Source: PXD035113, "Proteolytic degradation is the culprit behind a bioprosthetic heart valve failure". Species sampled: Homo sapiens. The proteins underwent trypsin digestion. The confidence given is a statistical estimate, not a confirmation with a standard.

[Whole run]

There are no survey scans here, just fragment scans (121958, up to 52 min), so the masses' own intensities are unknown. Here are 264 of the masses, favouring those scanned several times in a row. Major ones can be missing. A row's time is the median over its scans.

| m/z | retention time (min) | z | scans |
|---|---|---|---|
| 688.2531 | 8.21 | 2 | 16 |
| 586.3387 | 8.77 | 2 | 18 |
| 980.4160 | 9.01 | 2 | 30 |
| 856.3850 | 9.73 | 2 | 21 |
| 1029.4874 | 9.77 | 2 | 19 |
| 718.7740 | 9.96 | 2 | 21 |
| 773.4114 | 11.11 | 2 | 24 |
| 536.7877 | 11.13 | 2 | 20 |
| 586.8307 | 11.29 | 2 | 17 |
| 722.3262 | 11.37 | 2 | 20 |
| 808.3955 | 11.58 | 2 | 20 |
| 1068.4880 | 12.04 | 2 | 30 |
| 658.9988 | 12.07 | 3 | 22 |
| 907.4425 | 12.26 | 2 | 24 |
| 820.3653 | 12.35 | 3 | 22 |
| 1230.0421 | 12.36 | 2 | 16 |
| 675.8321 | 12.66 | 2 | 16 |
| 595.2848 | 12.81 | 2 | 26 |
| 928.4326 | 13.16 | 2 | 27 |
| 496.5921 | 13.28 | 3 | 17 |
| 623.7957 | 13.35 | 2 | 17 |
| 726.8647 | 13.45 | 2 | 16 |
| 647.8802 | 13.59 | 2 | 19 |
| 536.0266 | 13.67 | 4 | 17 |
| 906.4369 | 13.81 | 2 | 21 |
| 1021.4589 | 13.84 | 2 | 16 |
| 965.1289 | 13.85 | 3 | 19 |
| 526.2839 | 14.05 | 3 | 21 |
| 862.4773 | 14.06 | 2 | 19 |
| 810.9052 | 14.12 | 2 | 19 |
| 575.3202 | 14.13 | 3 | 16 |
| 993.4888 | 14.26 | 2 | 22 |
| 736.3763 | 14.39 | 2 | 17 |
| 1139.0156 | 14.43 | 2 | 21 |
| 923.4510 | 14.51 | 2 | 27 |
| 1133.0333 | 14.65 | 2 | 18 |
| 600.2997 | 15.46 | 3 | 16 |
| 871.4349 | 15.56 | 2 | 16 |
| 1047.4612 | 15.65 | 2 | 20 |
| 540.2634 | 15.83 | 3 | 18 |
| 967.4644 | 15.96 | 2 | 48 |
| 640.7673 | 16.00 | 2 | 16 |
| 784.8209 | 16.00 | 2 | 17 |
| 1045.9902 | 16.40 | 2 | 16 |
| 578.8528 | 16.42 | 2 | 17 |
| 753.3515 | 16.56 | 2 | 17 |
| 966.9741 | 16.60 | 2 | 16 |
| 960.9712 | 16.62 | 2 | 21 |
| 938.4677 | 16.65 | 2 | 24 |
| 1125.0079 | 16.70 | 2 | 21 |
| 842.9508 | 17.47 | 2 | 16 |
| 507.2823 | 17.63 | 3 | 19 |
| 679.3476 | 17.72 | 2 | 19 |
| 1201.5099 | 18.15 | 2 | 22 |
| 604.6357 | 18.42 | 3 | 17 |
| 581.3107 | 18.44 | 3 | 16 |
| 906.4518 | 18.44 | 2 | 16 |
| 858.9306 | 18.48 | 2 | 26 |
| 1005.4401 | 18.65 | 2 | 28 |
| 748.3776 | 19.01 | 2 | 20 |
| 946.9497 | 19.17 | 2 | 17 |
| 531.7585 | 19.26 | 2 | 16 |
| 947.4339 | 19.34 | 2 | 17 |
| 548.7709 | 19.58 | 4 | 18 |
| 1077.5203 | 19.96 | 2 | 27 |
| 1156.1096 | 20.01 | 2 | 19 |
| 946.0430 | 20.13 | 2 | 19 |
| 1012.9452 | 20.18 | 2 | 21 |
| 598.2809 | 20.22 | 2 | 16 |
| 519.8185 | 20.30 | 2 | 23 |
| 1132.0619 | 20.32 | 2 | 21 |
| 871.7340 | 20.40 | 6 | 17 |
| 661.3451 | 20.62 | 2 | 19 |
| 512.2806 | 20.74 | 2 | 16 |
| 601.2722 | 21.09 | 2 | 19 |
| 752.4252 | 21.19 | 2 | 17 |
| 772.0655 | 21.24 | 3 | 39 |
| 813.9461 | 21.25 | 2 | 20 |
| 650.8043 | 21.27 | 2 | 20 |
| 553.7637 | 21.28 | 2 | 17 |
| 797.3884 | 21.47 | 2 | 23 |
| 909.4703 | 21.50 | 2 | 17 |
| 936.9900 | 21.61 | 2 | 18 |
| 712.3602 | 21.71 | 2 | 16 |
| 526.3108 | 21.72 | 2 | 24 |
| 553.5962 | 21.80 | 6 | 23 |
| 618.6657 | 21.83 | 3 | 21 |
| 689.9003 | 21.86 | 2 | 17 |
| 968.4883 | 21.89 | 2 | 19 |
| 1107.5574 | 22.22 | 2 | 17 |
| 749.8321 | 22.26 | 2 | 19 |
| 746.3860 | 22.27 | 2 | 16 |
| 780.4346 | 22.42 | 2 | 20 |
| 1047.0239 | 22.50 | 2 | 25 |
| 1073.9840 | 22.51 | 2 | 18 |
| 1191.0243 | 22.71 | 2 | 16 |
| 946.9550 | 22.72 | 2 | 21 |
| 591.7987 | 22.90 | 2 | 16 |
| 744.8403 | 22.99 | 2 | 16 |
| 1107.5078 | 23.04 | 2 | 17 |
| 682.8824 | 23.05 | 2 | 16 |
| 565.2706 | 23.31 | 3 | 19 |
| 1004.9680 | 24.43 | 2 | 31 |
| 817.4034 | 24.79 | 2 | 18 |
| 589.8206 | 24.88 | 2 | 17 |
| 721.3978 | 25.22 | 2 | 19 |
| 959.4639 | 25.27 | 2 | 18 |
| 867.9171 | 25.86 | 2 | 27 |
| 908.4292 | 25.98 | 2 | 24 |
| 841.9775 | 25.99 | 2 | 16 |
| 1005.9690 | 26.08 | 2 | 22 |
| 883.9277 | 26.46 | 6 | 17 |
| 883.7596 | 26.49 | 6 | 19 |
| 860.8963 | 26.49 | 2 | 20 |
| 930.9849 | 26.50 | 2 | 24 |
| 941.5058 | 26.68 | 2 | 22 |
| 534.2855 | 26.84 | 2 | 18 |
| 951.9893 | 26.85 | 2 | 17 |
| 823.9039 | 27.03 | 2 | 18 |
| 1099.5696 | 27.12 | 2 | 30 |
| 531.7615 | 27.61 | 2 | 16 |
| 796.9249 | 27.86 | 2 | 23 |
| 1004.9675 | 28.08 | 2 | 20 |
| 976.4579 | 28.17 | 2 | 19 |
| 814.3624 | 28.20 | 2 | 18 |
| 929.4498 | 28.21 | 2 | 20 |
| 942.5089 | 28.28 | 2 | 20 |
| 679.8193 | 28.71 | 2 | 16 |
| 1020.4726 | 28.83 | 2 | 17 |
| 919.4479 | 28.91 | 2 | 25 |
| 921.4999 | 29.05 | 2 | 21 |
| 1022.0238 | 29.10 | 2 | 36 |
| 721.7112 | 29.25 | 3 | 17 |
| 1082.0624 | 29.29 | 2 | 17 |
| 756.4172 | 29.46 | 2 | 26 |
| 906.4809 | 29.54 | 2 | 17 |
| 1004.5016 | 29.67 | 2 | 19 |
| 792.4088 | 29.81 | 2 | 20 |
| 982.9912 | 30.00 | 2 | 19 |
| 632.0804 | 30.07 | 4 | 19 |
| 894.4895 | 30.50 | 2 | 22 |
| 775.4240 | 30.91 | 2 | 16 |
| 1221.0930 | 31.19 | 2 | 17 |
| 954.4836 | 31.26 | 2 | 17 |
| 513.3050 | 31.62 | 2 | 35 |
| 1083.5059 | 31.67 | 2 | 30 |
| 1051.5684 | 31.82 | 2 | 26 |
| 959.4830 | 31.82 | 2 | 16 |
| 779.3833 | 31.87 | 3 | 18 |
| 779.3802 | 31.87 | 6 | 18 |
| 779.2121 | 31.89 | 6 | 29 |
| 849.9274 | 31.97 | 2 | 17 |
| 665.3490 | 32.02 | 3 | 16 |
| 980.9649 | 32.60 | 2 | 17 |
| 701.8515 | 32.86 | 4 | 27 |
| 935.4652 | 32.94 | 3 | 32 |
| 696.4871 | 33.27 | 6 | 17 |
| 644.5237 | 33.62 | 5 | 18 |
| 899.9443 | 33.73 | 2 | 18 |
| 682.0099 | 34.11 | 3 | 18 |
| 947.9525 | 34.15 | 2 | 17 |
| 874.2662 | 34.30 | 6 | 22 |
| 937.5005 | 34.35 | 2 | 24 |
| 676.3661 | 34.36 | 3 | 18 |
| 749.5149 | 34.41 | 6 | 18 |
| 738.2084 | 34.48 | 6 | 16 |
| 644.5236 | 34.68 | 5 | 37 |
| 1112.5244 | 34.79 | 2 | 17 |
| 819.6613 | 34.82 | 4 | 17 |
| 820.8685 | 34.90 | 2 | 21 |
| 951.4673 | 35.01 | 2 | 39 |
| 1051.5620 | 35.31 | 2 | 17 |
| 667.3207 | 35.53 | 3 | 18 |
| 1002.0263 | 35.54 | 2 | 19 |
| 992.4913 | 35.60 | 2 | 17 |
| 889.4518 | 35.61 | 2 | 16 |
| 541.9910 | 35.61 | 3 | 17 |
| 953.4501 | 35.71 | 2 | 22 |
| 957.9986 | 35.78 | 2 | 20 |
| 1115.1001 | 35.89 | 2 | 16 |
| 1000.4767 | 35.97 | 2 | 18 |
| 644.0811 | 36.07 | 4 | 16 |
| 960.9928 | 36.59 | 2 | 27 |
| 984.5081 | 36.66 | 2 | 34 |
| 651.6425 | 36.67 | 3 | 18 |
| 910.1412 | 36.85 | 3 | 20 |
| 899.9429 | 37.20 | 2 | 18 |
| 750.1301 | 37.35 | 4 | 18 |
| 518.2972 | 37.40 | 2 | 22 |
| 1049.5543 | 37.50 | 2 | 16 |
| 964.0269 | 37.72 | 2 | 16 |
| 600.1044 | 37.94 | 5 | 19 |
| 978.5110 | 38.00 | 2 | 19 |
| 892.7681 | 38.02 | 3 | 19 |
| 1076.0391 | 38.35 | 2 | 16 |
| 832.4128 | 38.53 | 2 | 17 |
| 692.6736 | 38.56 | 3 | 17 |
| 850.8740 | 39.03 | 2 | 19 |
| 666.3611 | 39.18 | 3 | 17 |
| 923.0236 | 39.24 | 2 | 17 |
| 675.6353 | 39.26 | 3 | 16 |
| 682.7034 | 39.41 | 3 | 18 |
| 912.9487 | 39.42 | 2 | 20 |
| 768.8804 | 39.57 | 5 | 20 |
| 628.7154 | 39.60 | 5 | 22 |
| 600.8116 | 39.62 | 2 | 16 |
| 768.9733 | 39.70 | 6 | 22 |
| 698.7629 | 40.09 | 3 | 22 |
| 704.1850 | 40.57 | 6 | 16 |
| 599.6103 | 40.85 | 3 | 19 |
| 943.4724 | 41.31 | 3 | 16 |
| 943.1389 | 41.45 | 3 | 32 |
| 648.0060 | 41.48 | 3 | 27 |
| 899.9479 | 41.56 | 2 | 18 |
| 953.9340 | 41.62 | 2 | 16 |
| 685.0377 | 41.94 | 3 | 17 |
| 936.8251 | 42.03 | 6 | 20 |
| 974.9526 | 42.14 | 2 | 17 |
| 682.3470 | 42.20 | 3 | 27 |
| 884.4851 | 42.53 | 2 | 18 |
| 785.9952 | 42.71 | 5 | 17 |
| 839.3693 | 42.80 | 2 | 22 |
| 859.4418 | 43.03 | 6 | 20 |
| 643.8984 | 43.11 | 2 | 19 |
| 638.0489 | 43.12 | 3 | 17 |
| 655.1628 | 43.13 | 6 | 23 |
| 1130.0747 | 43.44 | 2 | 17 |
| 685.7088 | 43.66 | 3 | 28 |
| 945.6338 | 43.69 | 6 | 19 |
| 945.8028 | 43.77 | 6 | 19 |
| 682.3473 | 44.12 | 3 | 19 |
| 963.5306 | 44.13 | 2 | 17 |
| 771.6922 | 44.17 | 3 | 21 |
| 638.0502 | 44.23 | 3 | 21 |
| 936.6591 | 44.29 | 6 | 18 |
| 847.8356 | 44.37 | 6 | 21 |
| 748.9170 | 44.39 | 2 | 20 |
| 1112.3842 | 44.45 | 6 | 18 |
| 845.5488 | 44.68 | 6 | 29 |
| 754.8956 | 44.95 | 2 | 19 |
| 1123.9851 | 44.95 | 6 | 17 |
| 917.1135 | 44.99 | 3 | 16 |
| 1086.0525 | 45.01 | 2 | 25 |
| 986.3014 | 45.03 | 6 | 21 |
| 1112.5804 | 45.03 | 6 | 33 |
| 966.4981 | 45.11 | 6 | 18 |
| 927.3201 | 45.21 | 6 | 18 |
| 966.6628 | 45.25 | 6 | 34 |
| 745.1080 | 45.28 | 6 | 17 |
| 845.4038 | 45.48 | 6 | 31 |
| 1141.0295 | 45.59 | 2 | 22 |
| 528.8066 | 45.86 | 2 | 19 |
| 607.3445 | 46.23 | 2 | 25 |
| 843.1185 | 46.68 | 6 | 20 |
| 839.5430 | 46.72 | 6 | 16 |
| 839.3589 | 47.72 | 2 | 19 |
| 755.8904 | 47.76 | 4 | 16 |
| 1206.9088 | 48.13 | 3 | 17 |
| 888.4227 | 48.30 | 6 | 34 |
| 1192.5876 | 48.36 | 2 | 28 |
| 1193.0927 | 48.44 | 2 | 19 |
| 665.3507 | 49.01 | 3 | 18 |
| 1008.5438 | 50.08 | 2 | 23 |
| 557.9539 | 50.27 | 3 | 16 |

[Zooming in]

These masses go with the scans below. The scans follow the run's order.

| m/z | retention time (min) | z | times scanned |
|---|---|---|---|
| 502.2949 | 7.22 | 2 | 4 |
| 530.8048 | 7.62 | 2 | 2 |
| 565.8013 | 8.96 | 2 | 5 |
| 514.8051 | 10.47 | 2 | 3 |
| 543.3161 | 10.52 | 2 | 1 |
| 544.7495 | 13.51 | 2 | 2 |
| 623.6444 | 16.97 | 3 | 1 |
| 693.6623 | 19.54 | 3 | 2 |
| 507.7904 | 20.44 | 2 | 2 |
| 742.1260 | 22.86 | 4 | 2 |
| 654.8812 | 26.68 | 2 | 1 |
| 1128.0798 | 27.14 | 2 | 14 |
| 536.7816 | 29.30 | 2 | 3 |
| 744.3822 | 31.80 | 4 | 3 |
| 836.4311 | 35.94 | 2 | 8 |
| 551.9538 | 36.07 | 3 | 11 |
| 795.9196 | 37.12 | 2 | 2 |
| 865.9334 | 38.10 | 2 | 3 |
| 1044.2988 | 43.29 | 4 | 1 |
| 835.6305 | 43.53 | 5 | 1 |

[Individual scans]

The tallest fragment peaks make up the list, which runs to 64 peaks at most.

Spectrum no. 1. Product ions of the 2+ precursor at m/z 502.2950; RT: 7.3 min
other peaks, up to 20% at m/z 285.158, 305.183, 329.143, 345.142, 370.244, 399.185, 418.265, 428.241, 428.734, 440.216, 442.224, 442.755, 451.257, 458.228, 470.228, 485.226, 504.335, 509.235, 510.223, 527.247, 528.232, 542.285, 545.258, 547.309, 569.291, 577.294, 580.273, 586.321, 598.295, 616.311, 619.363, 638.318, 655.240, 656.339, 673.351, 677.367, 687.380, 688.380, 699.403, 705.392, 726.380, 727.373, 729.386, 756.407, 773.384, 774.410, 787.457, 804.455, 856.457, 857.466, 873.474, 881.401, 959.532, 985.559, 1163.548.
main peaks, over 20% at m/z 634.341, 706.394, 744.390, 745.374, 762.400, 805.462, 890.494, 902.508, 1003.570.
Likeliest peptide: IKQSELSAK
Match confidence: 0.99
Not ruled out: none close
Ions assigned: 305.183 [y3], 345.142 [internal QSE], 370.244 [b3], 418.265 [y4], 458.228 [internal QSEL], 547.309 [y5], 569.291 [b5-NH3], 586.321 [b5], 634.341 [y6], 699.403 [b6], 744.390 [y7-H2O], 745.374 [y7-NH3], 762.400 [y7], 857.466 [b8], 873.474 [y8-NH3], 890.494 [y8]
Likely interfering peptide: TPVSDRVTK [z=2] - 656.339 [b6], 705.392 [y6], 804.455 [y7], 856.457 [b8]

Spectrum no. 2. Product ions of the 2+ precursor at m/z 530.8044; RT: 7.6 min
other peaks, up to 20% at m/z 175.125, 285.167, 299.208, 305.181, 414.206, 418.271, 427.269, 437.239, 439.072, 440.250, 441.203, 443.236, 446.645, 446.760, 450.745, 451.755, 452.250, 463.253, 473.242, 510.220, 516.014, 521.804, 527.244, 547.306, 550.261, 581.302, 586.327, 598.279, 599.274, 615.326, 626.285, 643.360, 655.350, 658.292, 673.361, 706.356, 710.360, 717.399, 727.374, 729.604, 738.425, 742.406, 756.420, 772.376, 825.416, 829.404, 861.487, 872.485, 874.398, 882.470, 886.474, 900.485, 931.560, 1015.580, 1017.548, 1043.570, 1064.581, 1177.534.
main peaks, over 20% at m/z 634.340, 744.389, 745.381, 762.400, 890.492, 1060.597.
Compared with scan 1, this peptide measures about 57.02 Da heavier. The peaks in common include scan 1's y3, y4, y5, y6, y7 and y8. Shifted by that mass: scan 1's b3 to 427.269, b6 to 756.420.
Likeliest peptide: (cam)-IKQSELSAK
Match confidence: 0.75
Not ruled out: none close
Ions assigned: 299.208 [b2], 305.181 [y3], 418.271 [y4], 427.269 [b3], 437.239 [y8-NH3^2], 521.804 [p-H2O^2], 547.306 [y5], 634.340 [y6], 744.389 [y7-H2O], 745.381 [y7-NH3], 756.420 [b6], 762.400 [y7], 872.485 [y8-H2O], 890.492 [y8], 1060.597 [p]

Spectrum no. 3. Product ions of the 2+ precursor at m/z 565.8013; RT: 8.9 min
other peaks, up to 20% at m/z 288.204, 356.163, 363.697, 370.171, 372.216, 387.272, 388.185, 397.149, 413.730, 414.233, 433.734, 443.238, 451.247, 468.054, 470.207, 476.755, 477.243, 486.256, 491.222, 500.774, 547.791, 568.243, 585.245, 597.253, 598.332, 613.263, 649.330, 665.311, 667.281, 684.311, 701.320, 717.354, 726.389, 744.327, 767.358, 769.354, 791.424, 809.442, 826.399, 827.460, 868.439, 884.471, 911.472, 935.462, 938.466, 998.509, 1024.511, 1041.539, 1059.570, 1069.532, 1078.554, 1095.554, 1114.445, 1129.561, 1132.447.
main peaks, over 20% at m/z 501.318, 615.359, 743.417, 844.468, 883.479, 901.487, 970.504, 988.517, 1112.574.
Likeliest peptide: AASGTQNNVLR
Match confidence: 0.99
Not ruled out: none close
Ions assigned: 288.204 [y2], 363.697 [y6-NH3^2], 370.171 [b5-H2O], 372.216 [y6^2], 387.272 [y3], 388.185 [b5], 413.730 [y7-H2O^2], 451.247 [y8^2], 486.256 [y9-NH3^2], 501.318 [y4], 598.332 [y5-NH3], 613.263 [b7-NH3], 615.359 [y5], 726.389 [y6-NH3], 743.417 [y6], 744.327 [b8], 844.468 [y7], 883.479 [y8-H2O], 884.471 [y8-NH3], 901.487 [y8], 938.466 [b10-H2O], 970.504 [y9-H2O], 988.517 [y9], 1041.539 [y10-H2O], 1059.570 [y10]

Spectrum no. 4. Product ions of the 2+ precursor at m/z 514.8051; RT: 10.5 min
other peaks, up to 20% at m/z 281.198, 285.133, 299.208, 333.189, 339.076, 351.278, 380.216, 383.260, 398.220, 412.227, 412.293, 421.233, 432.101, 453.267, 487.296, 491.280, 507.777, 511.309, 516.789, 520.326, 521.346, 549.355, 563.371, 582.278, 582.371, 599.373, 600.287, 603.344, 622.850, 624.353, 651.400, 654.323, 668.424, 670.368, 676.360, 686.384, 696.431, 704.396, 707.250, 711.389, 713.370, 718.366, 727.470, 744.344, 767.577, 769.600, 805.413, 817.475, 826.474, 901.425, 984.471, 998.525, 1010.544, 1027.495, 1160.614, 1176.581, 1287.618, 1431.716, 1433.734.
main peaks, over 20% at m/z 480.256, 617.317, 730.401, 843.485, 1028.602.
Likeliest peptide: GKIIHFGTR
Match confidence: 0.99
Not ruled out: none close
Ions assigned: 281.198 [b3-H2O], 285.133 [internal HF], 299.208 [b3], 333.189 [y3], 398.220 [internal IHF], 412.293 [b4], 480.256 [y4], 549.355 [b5], 600.287 [y5-NH3], 617.317 [y5], 713.370 [y6-NH3], 730.401 [y6], 843.485 [y7], 1028.602 [p]

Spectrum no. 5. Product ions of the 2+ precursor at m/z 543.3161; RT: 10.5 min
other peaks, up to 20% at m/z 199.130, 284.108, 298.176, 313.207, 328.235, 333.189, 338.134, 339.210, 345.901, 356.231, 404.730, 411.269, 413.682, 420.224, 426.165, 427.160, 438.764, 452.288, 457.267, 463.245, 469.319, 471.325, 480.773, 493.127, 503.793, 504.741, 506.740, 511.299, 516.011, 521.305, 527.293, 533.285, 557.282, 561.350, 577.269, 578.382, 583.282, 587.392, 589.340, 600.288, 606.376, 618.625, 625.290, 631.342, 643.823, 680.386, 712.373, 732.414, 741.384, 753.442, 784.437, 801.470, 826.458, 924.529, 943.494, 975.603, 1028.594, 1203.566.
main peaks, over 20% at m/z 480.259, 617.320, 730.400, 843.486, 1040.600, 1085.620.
Compared with scan 4, the neutral mass is about 57.02 Da heavier. The peaks in common include scan 4's y3, y4, y5, y6 and y7. Moved by the same mass: that scan's b3 to 356.231, b4 to 469.319, b5 to 606.376.
Likeliest peptide: GK(cam)IIHFGTR
Match confidence: 0.70
Not ruled out: (cam)-GKIIHFGTR (prob. 0.20)
The site of the modification is ambiguous.
Ions assigned (best match): 328.235 [a3], 333.189 [y3], 356.231 [b3], 452.288 [b4-NH3], 469.319 [b4], 480.259 [y4], 578.382 [a5], 589.340 [b5-NH3], 600.288 [y5-NH3], 606.376 [b5], 617.320 [y5], 730.400 [y6], 753.442 [b6], 826.458 [y7-NH3], 843.486 [y7], 1028.594 [y8], 1085.620 [p]

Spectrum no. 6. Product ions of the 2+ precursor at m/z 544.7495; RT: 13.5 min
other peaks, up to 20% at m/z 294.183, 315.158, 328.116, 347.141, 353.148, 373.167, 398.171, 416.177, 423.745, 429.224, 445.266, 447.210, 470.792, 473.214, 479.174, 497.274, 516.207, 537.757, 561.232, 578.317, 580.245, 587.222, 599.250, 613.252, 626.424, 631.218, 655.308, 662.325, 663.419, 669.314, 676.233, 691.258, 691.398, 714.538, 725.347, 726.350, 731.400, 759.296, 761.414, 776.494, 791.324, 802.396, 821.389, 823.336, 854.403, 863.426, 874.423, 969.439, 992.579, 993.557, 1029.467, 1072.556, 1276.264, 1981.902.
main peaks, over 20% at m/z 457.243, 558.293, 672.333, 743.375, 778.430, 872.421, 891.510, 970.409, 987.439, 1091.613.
Likeliest peptide: TDEANTYFK
Match confidence: 0.99
Not ruled out: none close
Ions assigned: 294.183 [y2], 328.116 [b3-H2O], 416.177 [internal EANT], 457.243 [y3], 558.293 [y4], 655.308 [y5-NH3], 672.333 [y5], 726.350 [y6-NH3], 743.375 [y6], 854.403 [y7-H2O], 872.421 [y7], 969.439 [y8-H2O], 970.409 [y8-NH3], 987.439 [y8]

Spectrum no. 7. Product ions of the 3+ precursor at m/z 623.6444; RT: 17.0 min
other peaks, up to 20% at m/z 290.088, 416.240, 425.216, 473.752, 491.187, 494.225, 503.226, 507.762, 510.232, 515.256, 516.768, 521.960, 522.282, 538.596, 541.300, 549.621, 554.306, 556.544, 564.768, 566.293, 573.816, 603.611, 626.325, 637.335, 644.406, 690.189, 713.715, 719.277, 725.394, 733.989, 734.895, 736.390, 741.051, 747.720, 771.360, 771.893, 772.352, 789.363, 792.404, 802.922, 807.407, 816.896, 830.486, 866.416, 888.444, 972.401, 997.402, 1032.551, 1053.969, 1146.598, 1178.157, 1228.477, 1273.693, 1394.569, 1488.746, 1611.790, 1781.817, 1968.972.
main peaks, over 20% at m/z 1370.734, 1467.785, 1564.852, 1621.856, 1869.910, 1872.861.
Likeliest peptide: SC(cam)GPPPQLSN(deam)GEVKEIR
Match confidence: 0.90
Not ruled out: none close
Ions assigned: 507.762 [y9-H2O^2], 516.768 [y9^2], 522.282 [y14^3], 637.335 [y11^2], 644.406 [y5], 725.394 [y13-H2O^2], 802.922 [y15-NH3^2], 830.486 [y7], 1032.551 [y9], 1273.693 [y11], 1370.734 [y12], 1467.785 [y13], 1564.852 [y14], 1621.856 [y15]

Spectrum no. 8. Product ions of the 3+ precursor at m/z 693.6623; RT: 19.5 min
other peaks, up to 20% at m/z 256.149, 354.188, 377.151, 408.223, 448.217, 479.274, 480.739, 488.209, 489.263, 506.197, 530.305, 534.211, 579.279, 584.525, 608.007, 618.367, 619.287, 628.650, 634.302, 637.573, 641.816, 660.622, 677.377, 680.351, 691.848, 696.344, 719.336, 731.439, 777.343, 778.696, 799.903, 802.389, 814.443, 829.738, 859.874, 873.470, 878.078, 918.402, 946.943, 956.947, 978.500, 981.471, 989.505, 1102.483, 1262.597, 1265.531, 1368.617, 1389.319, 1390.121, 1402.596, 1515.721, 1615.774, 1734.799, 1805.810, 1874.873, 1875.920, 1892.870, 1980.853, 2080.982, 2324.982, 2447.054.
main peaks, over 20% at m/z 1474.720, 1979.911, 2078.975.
Likeliest peptide: VSSAMEPDREYHFGQAVR
Match confidence: 0.99
Not ruled out: none close
Ions assigned: 377.151 [internal SSAM], 480.739 [y8-NH3^2], 530.305 [y5], 677.377 [y6], 802.389 [y13^2], 814.443 [y7], 946.943 [y16^2], 1102.483 [b10], 1265.531 [b11], 1402.596 [b12], 1474.720 [y12], 1734.799 [y14], 1805.810 [b16], 1874.873 [y16-H2O], 1892.870 [y16], 1979.911 [y17], 2078.975 [p]

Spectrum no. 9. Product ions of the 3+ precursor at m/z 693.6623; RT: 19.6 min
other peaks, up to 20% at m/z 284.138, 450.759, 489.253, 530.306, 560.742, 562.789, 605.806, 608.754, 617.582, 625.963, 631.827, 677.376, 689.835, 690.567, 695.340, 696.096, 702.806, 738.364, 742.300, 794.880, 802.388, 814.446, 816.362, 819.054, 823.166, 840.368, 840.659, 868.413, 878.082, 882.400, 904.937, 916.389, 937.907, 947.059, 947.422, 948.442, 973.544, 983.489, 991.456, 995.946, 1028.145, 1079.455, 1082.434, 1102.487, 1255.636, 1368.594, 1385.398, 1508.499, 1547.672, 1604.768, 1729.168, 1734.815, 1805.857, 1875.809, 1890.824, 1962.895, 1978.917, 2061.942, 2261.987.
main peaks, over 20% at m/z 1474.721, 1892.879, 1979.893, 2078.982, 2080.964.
Same precursor as scan 8 and at about the same time. The peaks in common include scan 8's b10, y5, y6, y12, y13^2, y14, y16 and y17.
Likeliest peptide: VSSAMEPDREYHFGQAVR
Match confidence: 0.99
Not ruled out: none close
Ions assigned: 489.253 [y8^2], 530.306 [y5], 631.827 [y10^2], 677.376 [y6], 802.388 [y13^2], 1102.487 [b10], 1474.721 [y12], 1734.815 [y14], 1805.857 [y15], 1892.879 [y16], 1962.895 [y17-NH3], 1979.893 [y17], 2078.982 [p]

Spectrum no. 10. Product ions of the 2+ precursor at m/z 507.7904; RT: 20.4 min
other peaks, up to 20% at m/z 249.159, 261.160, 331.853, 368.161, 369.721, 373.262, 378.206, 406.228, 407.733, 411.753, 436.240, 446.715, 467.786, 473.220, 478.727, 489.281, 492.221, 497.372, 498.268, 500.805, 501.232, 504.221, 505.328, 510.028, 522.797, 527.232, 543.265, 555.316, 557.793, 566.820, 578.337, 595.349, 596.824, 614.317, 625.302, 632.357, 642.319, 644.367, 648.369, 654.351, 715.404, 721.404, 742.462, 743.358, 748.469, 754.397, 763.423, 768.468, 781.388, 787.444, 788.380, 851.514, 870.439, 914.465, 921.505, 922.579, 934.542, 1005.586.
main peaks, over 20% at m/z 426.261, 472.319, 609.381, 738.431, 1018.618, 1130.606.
Likeliest peptide: YLEHVVVR
Match confidence: 0.98
Not ruled out: none close
Ions assigned: 249.159 [a2], 369.721 [y6^2], 373.262 [y3], 378.206 [a3], 426.261 [y7^2], 472.319 [y4], 543.265 [b4], 609.381 [y5], 642.319 [b5], 721.404 [y6-NH3], 738.431 [y6], 851.514 [y7]

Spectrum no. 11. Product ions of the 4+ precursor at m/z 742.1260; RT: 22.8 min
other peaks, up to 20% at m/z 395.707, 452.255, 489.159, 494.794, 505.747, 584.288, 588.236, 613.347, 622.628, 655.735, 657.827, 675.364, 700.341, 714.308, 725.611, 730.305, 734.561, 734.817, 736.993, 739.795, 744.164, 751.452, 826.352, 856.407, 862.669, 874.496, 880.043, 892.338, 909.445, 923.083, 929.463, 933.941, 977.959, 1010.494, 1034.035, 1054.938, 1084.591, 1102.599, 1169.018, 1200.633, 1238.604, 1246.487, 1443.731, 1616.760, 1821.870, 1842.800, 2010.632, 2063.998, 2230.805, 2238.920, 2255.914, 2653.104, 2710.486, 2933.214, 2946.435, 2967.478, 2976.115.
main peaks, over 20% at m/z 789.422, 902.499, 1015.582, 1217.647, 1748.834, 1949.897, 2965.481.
Likeliest peptide: HRQGPVNLLSDPEQGVEVTGQYEREK
Match confidence: 0.90
Not ruled out: none close
Ions assigned: 505.747 [y8^2], 675.364 [b6], 789.422 [b7], 902.499 [b8], 909.445 [y7], 1010.494 [y8], 1015.582 [b9], 1084.591 [b10-H2O], 1102.599 [b10], 1200.633 [b11-NH3], 1217.647 [b11], 1238.604 [y10], 1443.731 [b13], 1748.834 [y15], 2063.998 [y18], 2965.481 [p]

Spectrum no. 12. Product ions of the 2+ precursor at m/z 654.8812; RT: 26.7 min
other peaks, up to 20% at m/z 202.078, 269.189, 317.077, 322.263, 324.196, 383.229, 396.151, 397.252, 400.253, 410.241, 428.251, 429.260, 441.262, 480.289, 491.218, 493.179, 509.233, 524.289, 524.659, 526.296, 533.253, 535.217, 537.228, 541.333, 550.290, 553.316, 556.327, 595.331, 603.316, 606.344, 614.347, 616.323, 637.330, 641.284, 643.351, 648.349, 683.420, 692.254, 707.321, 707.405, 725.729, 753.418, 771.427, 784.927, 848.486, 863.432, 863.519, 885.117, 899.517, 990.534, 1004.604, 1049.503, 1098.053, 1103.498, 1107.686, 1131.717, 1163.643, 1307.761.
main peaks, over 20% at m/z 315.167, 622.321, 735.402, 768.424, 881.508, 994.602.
Likeliest peptide: SNLIILEEHLK
Match confidence: 0.99
Not ruled out: none close
Ions assigned: 315.167 [b3], 396.151 [internal EEH], 397.252 [y3], 400.253 [a4], 410.241 [b4-H2O], 428.251 [b4], 441.262 [y7^2], 509.233 [internal LEEH], 526.296 [y4], 541.333 [b5], 637.330 [y5-H2O], 768.424 [y6], 881.508 [y7], 994.602 [y8], 1107.686 [y9]

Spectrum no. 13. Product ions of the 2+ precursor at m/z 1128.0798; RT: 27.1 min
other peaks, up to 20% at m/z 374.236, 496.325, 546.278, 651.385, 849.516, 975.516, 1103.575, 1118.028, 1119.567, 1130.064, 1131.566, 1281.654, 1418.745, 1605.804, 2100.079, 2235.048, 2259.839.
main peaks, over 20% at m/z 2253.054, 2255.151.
Likeliest peptide: (cam)-VPVAVQGEDTVQSLTQGDGVAK
Match confidence: 0.25
Not ruled out: none close
Ions assigned: 651.385 [b6], 975.516 [y10], 1103.575 [y11], 1119.567 [p-NH3^2], 2255.151 [p]

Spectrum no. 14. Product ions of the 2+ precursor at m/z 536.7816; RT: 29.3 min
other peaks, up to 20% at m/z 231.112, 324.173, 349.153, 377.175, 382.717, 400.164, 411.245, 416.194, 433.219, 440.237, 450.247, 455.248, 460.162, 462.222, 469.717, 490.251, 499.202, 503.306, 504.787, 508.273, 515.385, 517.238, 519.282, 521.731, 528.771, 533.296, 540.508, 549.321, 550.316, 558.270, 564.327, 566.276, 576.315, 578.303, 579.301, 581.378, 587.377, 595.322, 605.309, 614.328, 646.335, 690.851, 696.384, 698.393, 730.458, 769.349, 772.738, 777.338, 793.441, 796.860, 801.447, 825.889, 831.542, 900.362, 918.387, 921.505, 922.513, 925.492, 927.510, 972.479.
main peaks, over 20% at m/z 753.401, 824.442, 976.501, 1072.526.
Likeliest peptide: FTAGFVQFR
Match confidence: 0.99
Not ruled out: none close
Ions assigned: 231.112 [b2-H2O], 433.219 [y3-NH3], 450.247 [y3], 549.321 [y4], 605.309 [b6-H2O], 696.384 [y5], 753.401 [y6], 824.442 [y7], 925.492 [y8]

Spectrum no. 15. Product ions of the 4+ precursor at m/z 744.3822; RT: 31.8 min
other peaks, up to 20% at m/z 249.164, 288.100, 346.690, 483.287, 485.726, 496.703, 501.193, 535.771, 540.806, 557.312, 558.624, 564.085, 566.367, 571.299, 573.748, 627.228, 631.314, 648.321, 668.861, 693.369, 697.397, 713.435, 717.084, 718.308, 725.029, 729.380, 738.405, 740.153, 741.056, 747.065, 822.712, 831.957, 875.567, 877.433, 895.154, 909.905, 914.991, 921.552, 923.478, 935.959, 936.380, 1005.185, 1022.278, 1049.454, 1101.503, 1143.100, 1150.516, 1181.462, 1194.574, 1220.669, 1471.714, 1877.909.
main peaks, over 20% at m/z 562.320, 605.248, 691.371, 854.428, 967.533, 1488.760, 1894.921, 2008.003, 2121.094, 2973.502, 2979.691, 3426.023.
Likeliest peptide: DGNTLTYYRRPWNVASLIYETKGEK
Match confidence: 0.60
Not ruled out: none close
Ions assigned: 540.806 [y9^2], 562.320 [y5], 691.371 [y6], 854.428 [y7], 1220.669 [y11-H2O], 1877.909 [b16-NH3], 1894.921 [b16], 2008.003 [b17], 2121.094 [b18]

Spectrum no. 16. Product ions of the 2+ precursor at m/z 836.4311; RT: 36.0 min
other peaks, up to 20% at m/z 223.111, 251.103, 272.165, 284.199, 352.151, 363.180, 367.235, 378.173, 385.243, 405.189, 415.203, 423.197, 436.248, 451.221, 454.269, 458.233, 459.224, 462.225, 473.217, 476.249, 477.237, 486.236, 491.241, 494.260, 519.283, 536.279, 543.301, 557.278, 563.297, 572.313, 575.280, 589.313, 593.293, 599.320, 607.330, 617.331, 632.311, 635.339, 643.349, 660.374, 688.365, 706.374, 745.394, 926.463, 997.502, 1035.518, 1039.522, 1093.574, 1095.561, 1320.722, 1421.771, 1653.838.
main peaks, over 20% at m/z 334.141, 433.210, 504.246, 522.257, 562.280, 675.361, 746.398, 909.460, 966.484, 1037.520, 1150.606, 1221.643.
Likeliest peptide: SYTVAIAGYALAQMGR
Match confidence: 0.99
Not ruled out: none close
Ions assigned: 223.111 [a2], 251.103 [b2], 284.199 [internal VAI], 334.141 [b3-H2O], 352.151 [b3], 363.180 [y3], 385.243 [internal TVAI], 433.210 [b4-H2O], 451.221 [b4], 491.241 [y4], 494.260 [a5], 504.246 [b5-H2O], 522.257 [b5], 562.280 [y5], 617.331 [b6-H2O], 635.339 [b6], 675.361 [y6], 688.365 [b7-H2O], 706.374 [b7], 745.394 [b8-H2O], 746.398 [y7], 909.460 [y8], 926.463 [b9], 966.484 [y9], 997.502 [b10], 1037.520 [y10], 1150.606 [y11], 1221.643 [y12], 1320.722 [y13], 1421.771 [y14]

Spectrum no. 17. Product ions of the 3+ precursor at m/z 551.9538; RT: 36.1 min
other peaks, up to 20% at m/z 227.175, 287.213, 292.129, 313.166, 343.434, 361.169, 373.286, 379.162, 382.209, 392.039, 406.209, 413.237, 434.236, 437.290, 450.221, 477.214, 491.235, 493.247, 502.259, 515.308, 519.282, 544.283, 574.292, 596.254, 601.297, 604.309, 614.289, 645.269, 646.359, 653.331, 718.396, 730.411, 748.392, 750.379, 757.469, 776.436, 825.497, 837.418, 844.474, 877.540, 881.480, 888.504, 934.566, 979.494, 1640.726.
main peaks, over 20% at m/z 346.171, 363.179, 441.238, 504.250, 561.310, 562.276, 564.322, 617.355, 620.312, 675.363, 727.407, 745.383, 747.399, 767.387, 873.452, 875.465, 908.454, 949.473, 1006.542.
Likeliest peptide: SYT(-h2o)VAIAGYALAQMGR
Match confidence: 0.20
Not ruled out: S(-h2o)YTVAIAGYALAQMGR (prob. 0.15)
The site of the modification is ambiguous.
Ions assigned (best match): 292.129 [internal AGY], 363.179 [y3], 491.235 [y4], 504.250 [b5], 562.276 [y5], 675.363 [y6], 745.383 [b8], 908.454 [b9], 949.473 [y9-NH3], 979.494 [b10]

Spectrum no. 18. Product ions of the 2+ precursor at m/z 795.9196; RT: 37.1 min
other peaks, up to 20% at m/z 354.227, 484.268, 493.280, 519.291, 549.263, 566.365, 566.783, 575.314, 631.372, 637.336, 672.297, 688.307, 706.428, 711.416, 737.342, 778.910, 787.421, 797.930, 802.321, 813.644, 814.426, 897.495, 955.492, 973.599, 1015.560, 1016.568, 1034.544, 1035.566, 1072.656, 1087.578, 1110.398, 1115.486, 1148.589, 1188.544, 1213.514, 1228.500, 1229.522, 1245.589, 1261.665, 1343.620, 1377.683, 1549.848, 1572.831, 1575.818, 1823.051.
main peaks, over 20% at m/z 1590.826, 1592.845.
Likeliest peptide: ESLLNHFLYEVAR
Match confidence: 0.90
Not ruled out: none close
Ions assigned: 637.336 [y5], 897.495 [y7], 1034.544 [y8], 1148.589 [y9], 1261.665 [y10], 1590.826 [p]

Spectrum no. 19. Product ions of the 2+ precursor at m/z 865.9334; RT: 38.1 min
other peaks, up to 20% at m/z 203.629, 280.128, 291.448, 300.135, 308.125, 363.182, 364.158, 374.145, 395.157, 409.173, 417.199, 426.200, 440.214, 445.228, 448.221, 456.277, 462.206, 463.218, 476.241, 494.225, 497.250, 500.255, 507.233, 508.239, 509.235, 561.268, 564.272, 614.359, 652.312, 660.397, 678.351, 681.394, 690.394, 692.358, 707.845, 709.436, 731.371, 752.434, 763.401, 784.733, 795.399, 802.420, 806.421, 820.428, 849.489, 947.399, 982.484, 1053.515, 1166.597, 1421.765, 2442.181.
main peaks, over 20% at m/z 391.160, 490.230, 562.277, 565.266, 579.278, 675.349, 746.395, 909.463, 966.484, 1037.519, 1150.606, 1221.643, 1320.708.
Likeliest peptide: (carb)-SYTVAIAGYALAQM(ox)GR
Match confidence: 0.40
Not ruled out: none close
Ions assigned: 395.157 [b3], 494.225 [b4], 507.233 [y4], 565.266 [b5], 678.351 [b6], 731.371 [b7-H2O], 982.484 [y9], 1053.515 [y10], 1166.597 [y11]

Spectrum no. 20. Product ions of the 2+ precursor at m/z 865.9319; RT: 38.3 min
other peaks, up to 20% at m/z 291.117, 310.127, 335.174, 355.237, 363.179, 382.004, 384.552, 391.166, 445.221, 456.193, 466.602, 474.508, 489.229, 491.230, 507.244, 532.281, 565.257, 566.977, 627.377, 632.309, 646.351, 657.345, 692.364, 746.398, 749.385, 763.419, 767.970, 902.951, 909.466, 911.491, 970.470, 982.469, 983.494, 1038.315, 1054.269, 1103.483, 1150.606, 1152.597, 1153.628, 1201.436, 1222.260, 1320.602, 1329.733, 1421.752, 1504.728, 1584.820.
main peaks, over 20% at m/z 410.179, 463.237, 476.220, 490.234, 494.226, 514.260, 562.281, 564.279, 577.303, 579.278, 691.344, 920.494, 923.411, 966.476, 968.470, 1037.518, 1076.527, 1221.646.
Likeliest peptide: no peptide assigned

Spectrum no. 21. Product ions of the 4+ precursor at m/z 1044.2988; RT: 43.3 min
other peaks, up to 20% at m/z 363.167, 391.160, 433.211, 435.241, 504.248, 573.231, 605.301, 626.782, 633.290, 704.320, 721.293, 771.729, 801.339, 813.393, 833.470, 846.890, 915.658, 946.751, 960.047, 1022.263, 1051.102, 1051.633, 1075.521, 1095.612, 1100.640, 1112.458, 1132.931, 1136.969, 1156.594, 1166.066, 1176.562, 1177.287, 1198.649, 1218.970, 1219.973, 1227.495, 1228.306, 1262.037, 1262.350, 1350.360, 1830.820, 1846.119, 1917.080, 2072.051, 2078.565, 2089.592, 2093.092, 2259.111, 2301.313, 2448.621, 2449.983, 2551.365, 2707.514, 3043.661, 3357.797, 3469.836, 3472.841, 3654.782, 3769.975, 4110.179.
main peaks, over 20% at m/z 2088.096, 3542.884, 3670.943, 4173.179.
Likeliest peptide: AGDFLEANYMNLQRSYTVAIAGYALAQM(ox)GRLKGPLLNK
Match confidence: 0.90
Not ruled out: none close
Ions assigned: 363.167 [a4], 391.160 [b4], 504.248 [b5], 633.290 [b6], 704.320 [b7], 801.339 [b8-NH3], 846.890 [b15-H2O^2], 1051.102 [y20^2], 1100.640 [y21^2], 1112.458 [b10], 1917.080 [y18], 2301.313 [y22], 2551.365 [y24], 2707.514 [y25], 3670.943 [y33]

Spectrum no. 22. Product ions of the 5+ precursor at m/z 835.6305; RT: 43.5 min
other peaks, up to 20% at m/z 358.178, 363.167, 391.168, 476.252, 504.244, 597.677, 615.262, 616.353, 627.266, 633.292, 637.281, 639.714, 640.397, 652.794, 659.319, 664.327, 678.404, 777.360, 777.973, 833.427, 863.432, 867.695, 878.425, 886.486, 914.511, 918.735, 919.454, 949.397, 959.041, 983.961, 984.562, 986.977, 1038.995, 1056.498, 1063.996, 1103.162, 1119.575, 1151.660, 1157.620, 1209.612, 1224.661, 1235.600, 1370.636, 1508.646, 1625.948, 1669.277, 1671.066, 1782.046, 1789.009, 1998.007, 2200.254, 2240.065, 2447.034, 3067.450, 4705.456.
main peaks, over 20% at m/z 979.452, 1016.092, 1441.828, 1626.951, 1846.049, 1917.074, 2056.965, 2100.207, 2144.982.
Same neutral mass as scan 21, in a different charge state and at about the same time. Recurring here: that scan's b4, b5, b6 and y18.
Likeliest peptide: AGDFLEANYMNLQRSYTVAIAGYALAQM(ox)GRLKGPLLNK
Match confidence: 0.90
Not ruled out: none close
Ions assigned: 363.167 [a4], 391.168 [b4], 476.252 [a5], 504.244 [b5], 633.292 [b6], 777.973 [y14^2], 886.486 [y16-NH3^2], 959.041 [y18^2], 979.452 [b17-NH3^2], 1063.996 [b19-H2O^2], 1157.620 [y31^3], 1441.828 [y13], 1625.948 [y15], 1626.951 [y15 13C], 1782.046 [y17-CH4SO], 1789.009 [y16], 1846.049 [y17], 1917.074 [y18], 2056.965 [b18-NH3], 2144.982 [b19], 2200.254 [y21], 2240.065 [b20-H2O]

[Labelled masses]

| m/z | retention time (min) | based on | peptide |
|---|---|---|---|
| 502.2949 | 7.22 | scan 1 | IKQSELSAK |
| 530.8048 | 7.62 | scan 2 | (cam)-IKQSELSAK (uncertain) |
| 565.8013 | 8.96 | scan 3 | AASGTQNNVLR |
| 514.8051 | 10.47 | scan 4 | GKIIHFGTR |
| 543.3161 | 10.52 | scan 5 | GK(cam)IIHFGTR (site uncertain) |
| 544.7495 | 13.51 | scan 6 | TDEANTYFK |
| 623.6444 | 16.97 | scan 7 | SC(cam)GPPPQLSN(deam)GEVKEIR |
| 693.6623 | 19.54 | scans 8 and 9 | VSSAMEPDREYHFGQAVR |
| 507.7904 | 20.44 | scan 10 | YLEHVVVR |
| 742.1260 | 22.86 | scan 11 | HRQGPVNLLSDPEQGVEVTGQYEREK |
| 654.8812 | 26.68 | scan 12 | SNLIILEEHLK |
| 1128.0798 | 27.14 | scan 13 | (cam)-VPVAVQGEDTVQSLTQGDGVAK (only a guess) |
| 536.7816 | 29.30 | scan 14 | FTAGFVQFR |
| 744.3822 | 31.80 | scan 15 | DGNTLTYYRRPWNVASLIYETKGEK (uncertain) |
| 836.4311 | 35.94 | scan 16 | SYTVAIAGYALAQMGR |
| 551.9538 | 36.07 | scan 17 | SYT(-h2o)VAIAGYALAQMGR (only a guess) |
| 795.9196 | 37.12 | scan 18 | ESLLNHFLYEVAR |
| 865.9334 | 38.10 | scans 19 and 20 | (carb)-SYTVAIAGYALAQM(ox)GR (only a guess) |
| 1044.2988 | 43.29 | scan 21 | AGDFLEANYMNLQRSYTVAIAGYALAQM(ox)GRLKGPLLNK |
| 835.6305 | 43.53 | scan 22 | AGDFLEANYMNLQRSYTVAIAGYALAQM(ox)GRLKGPLLNK |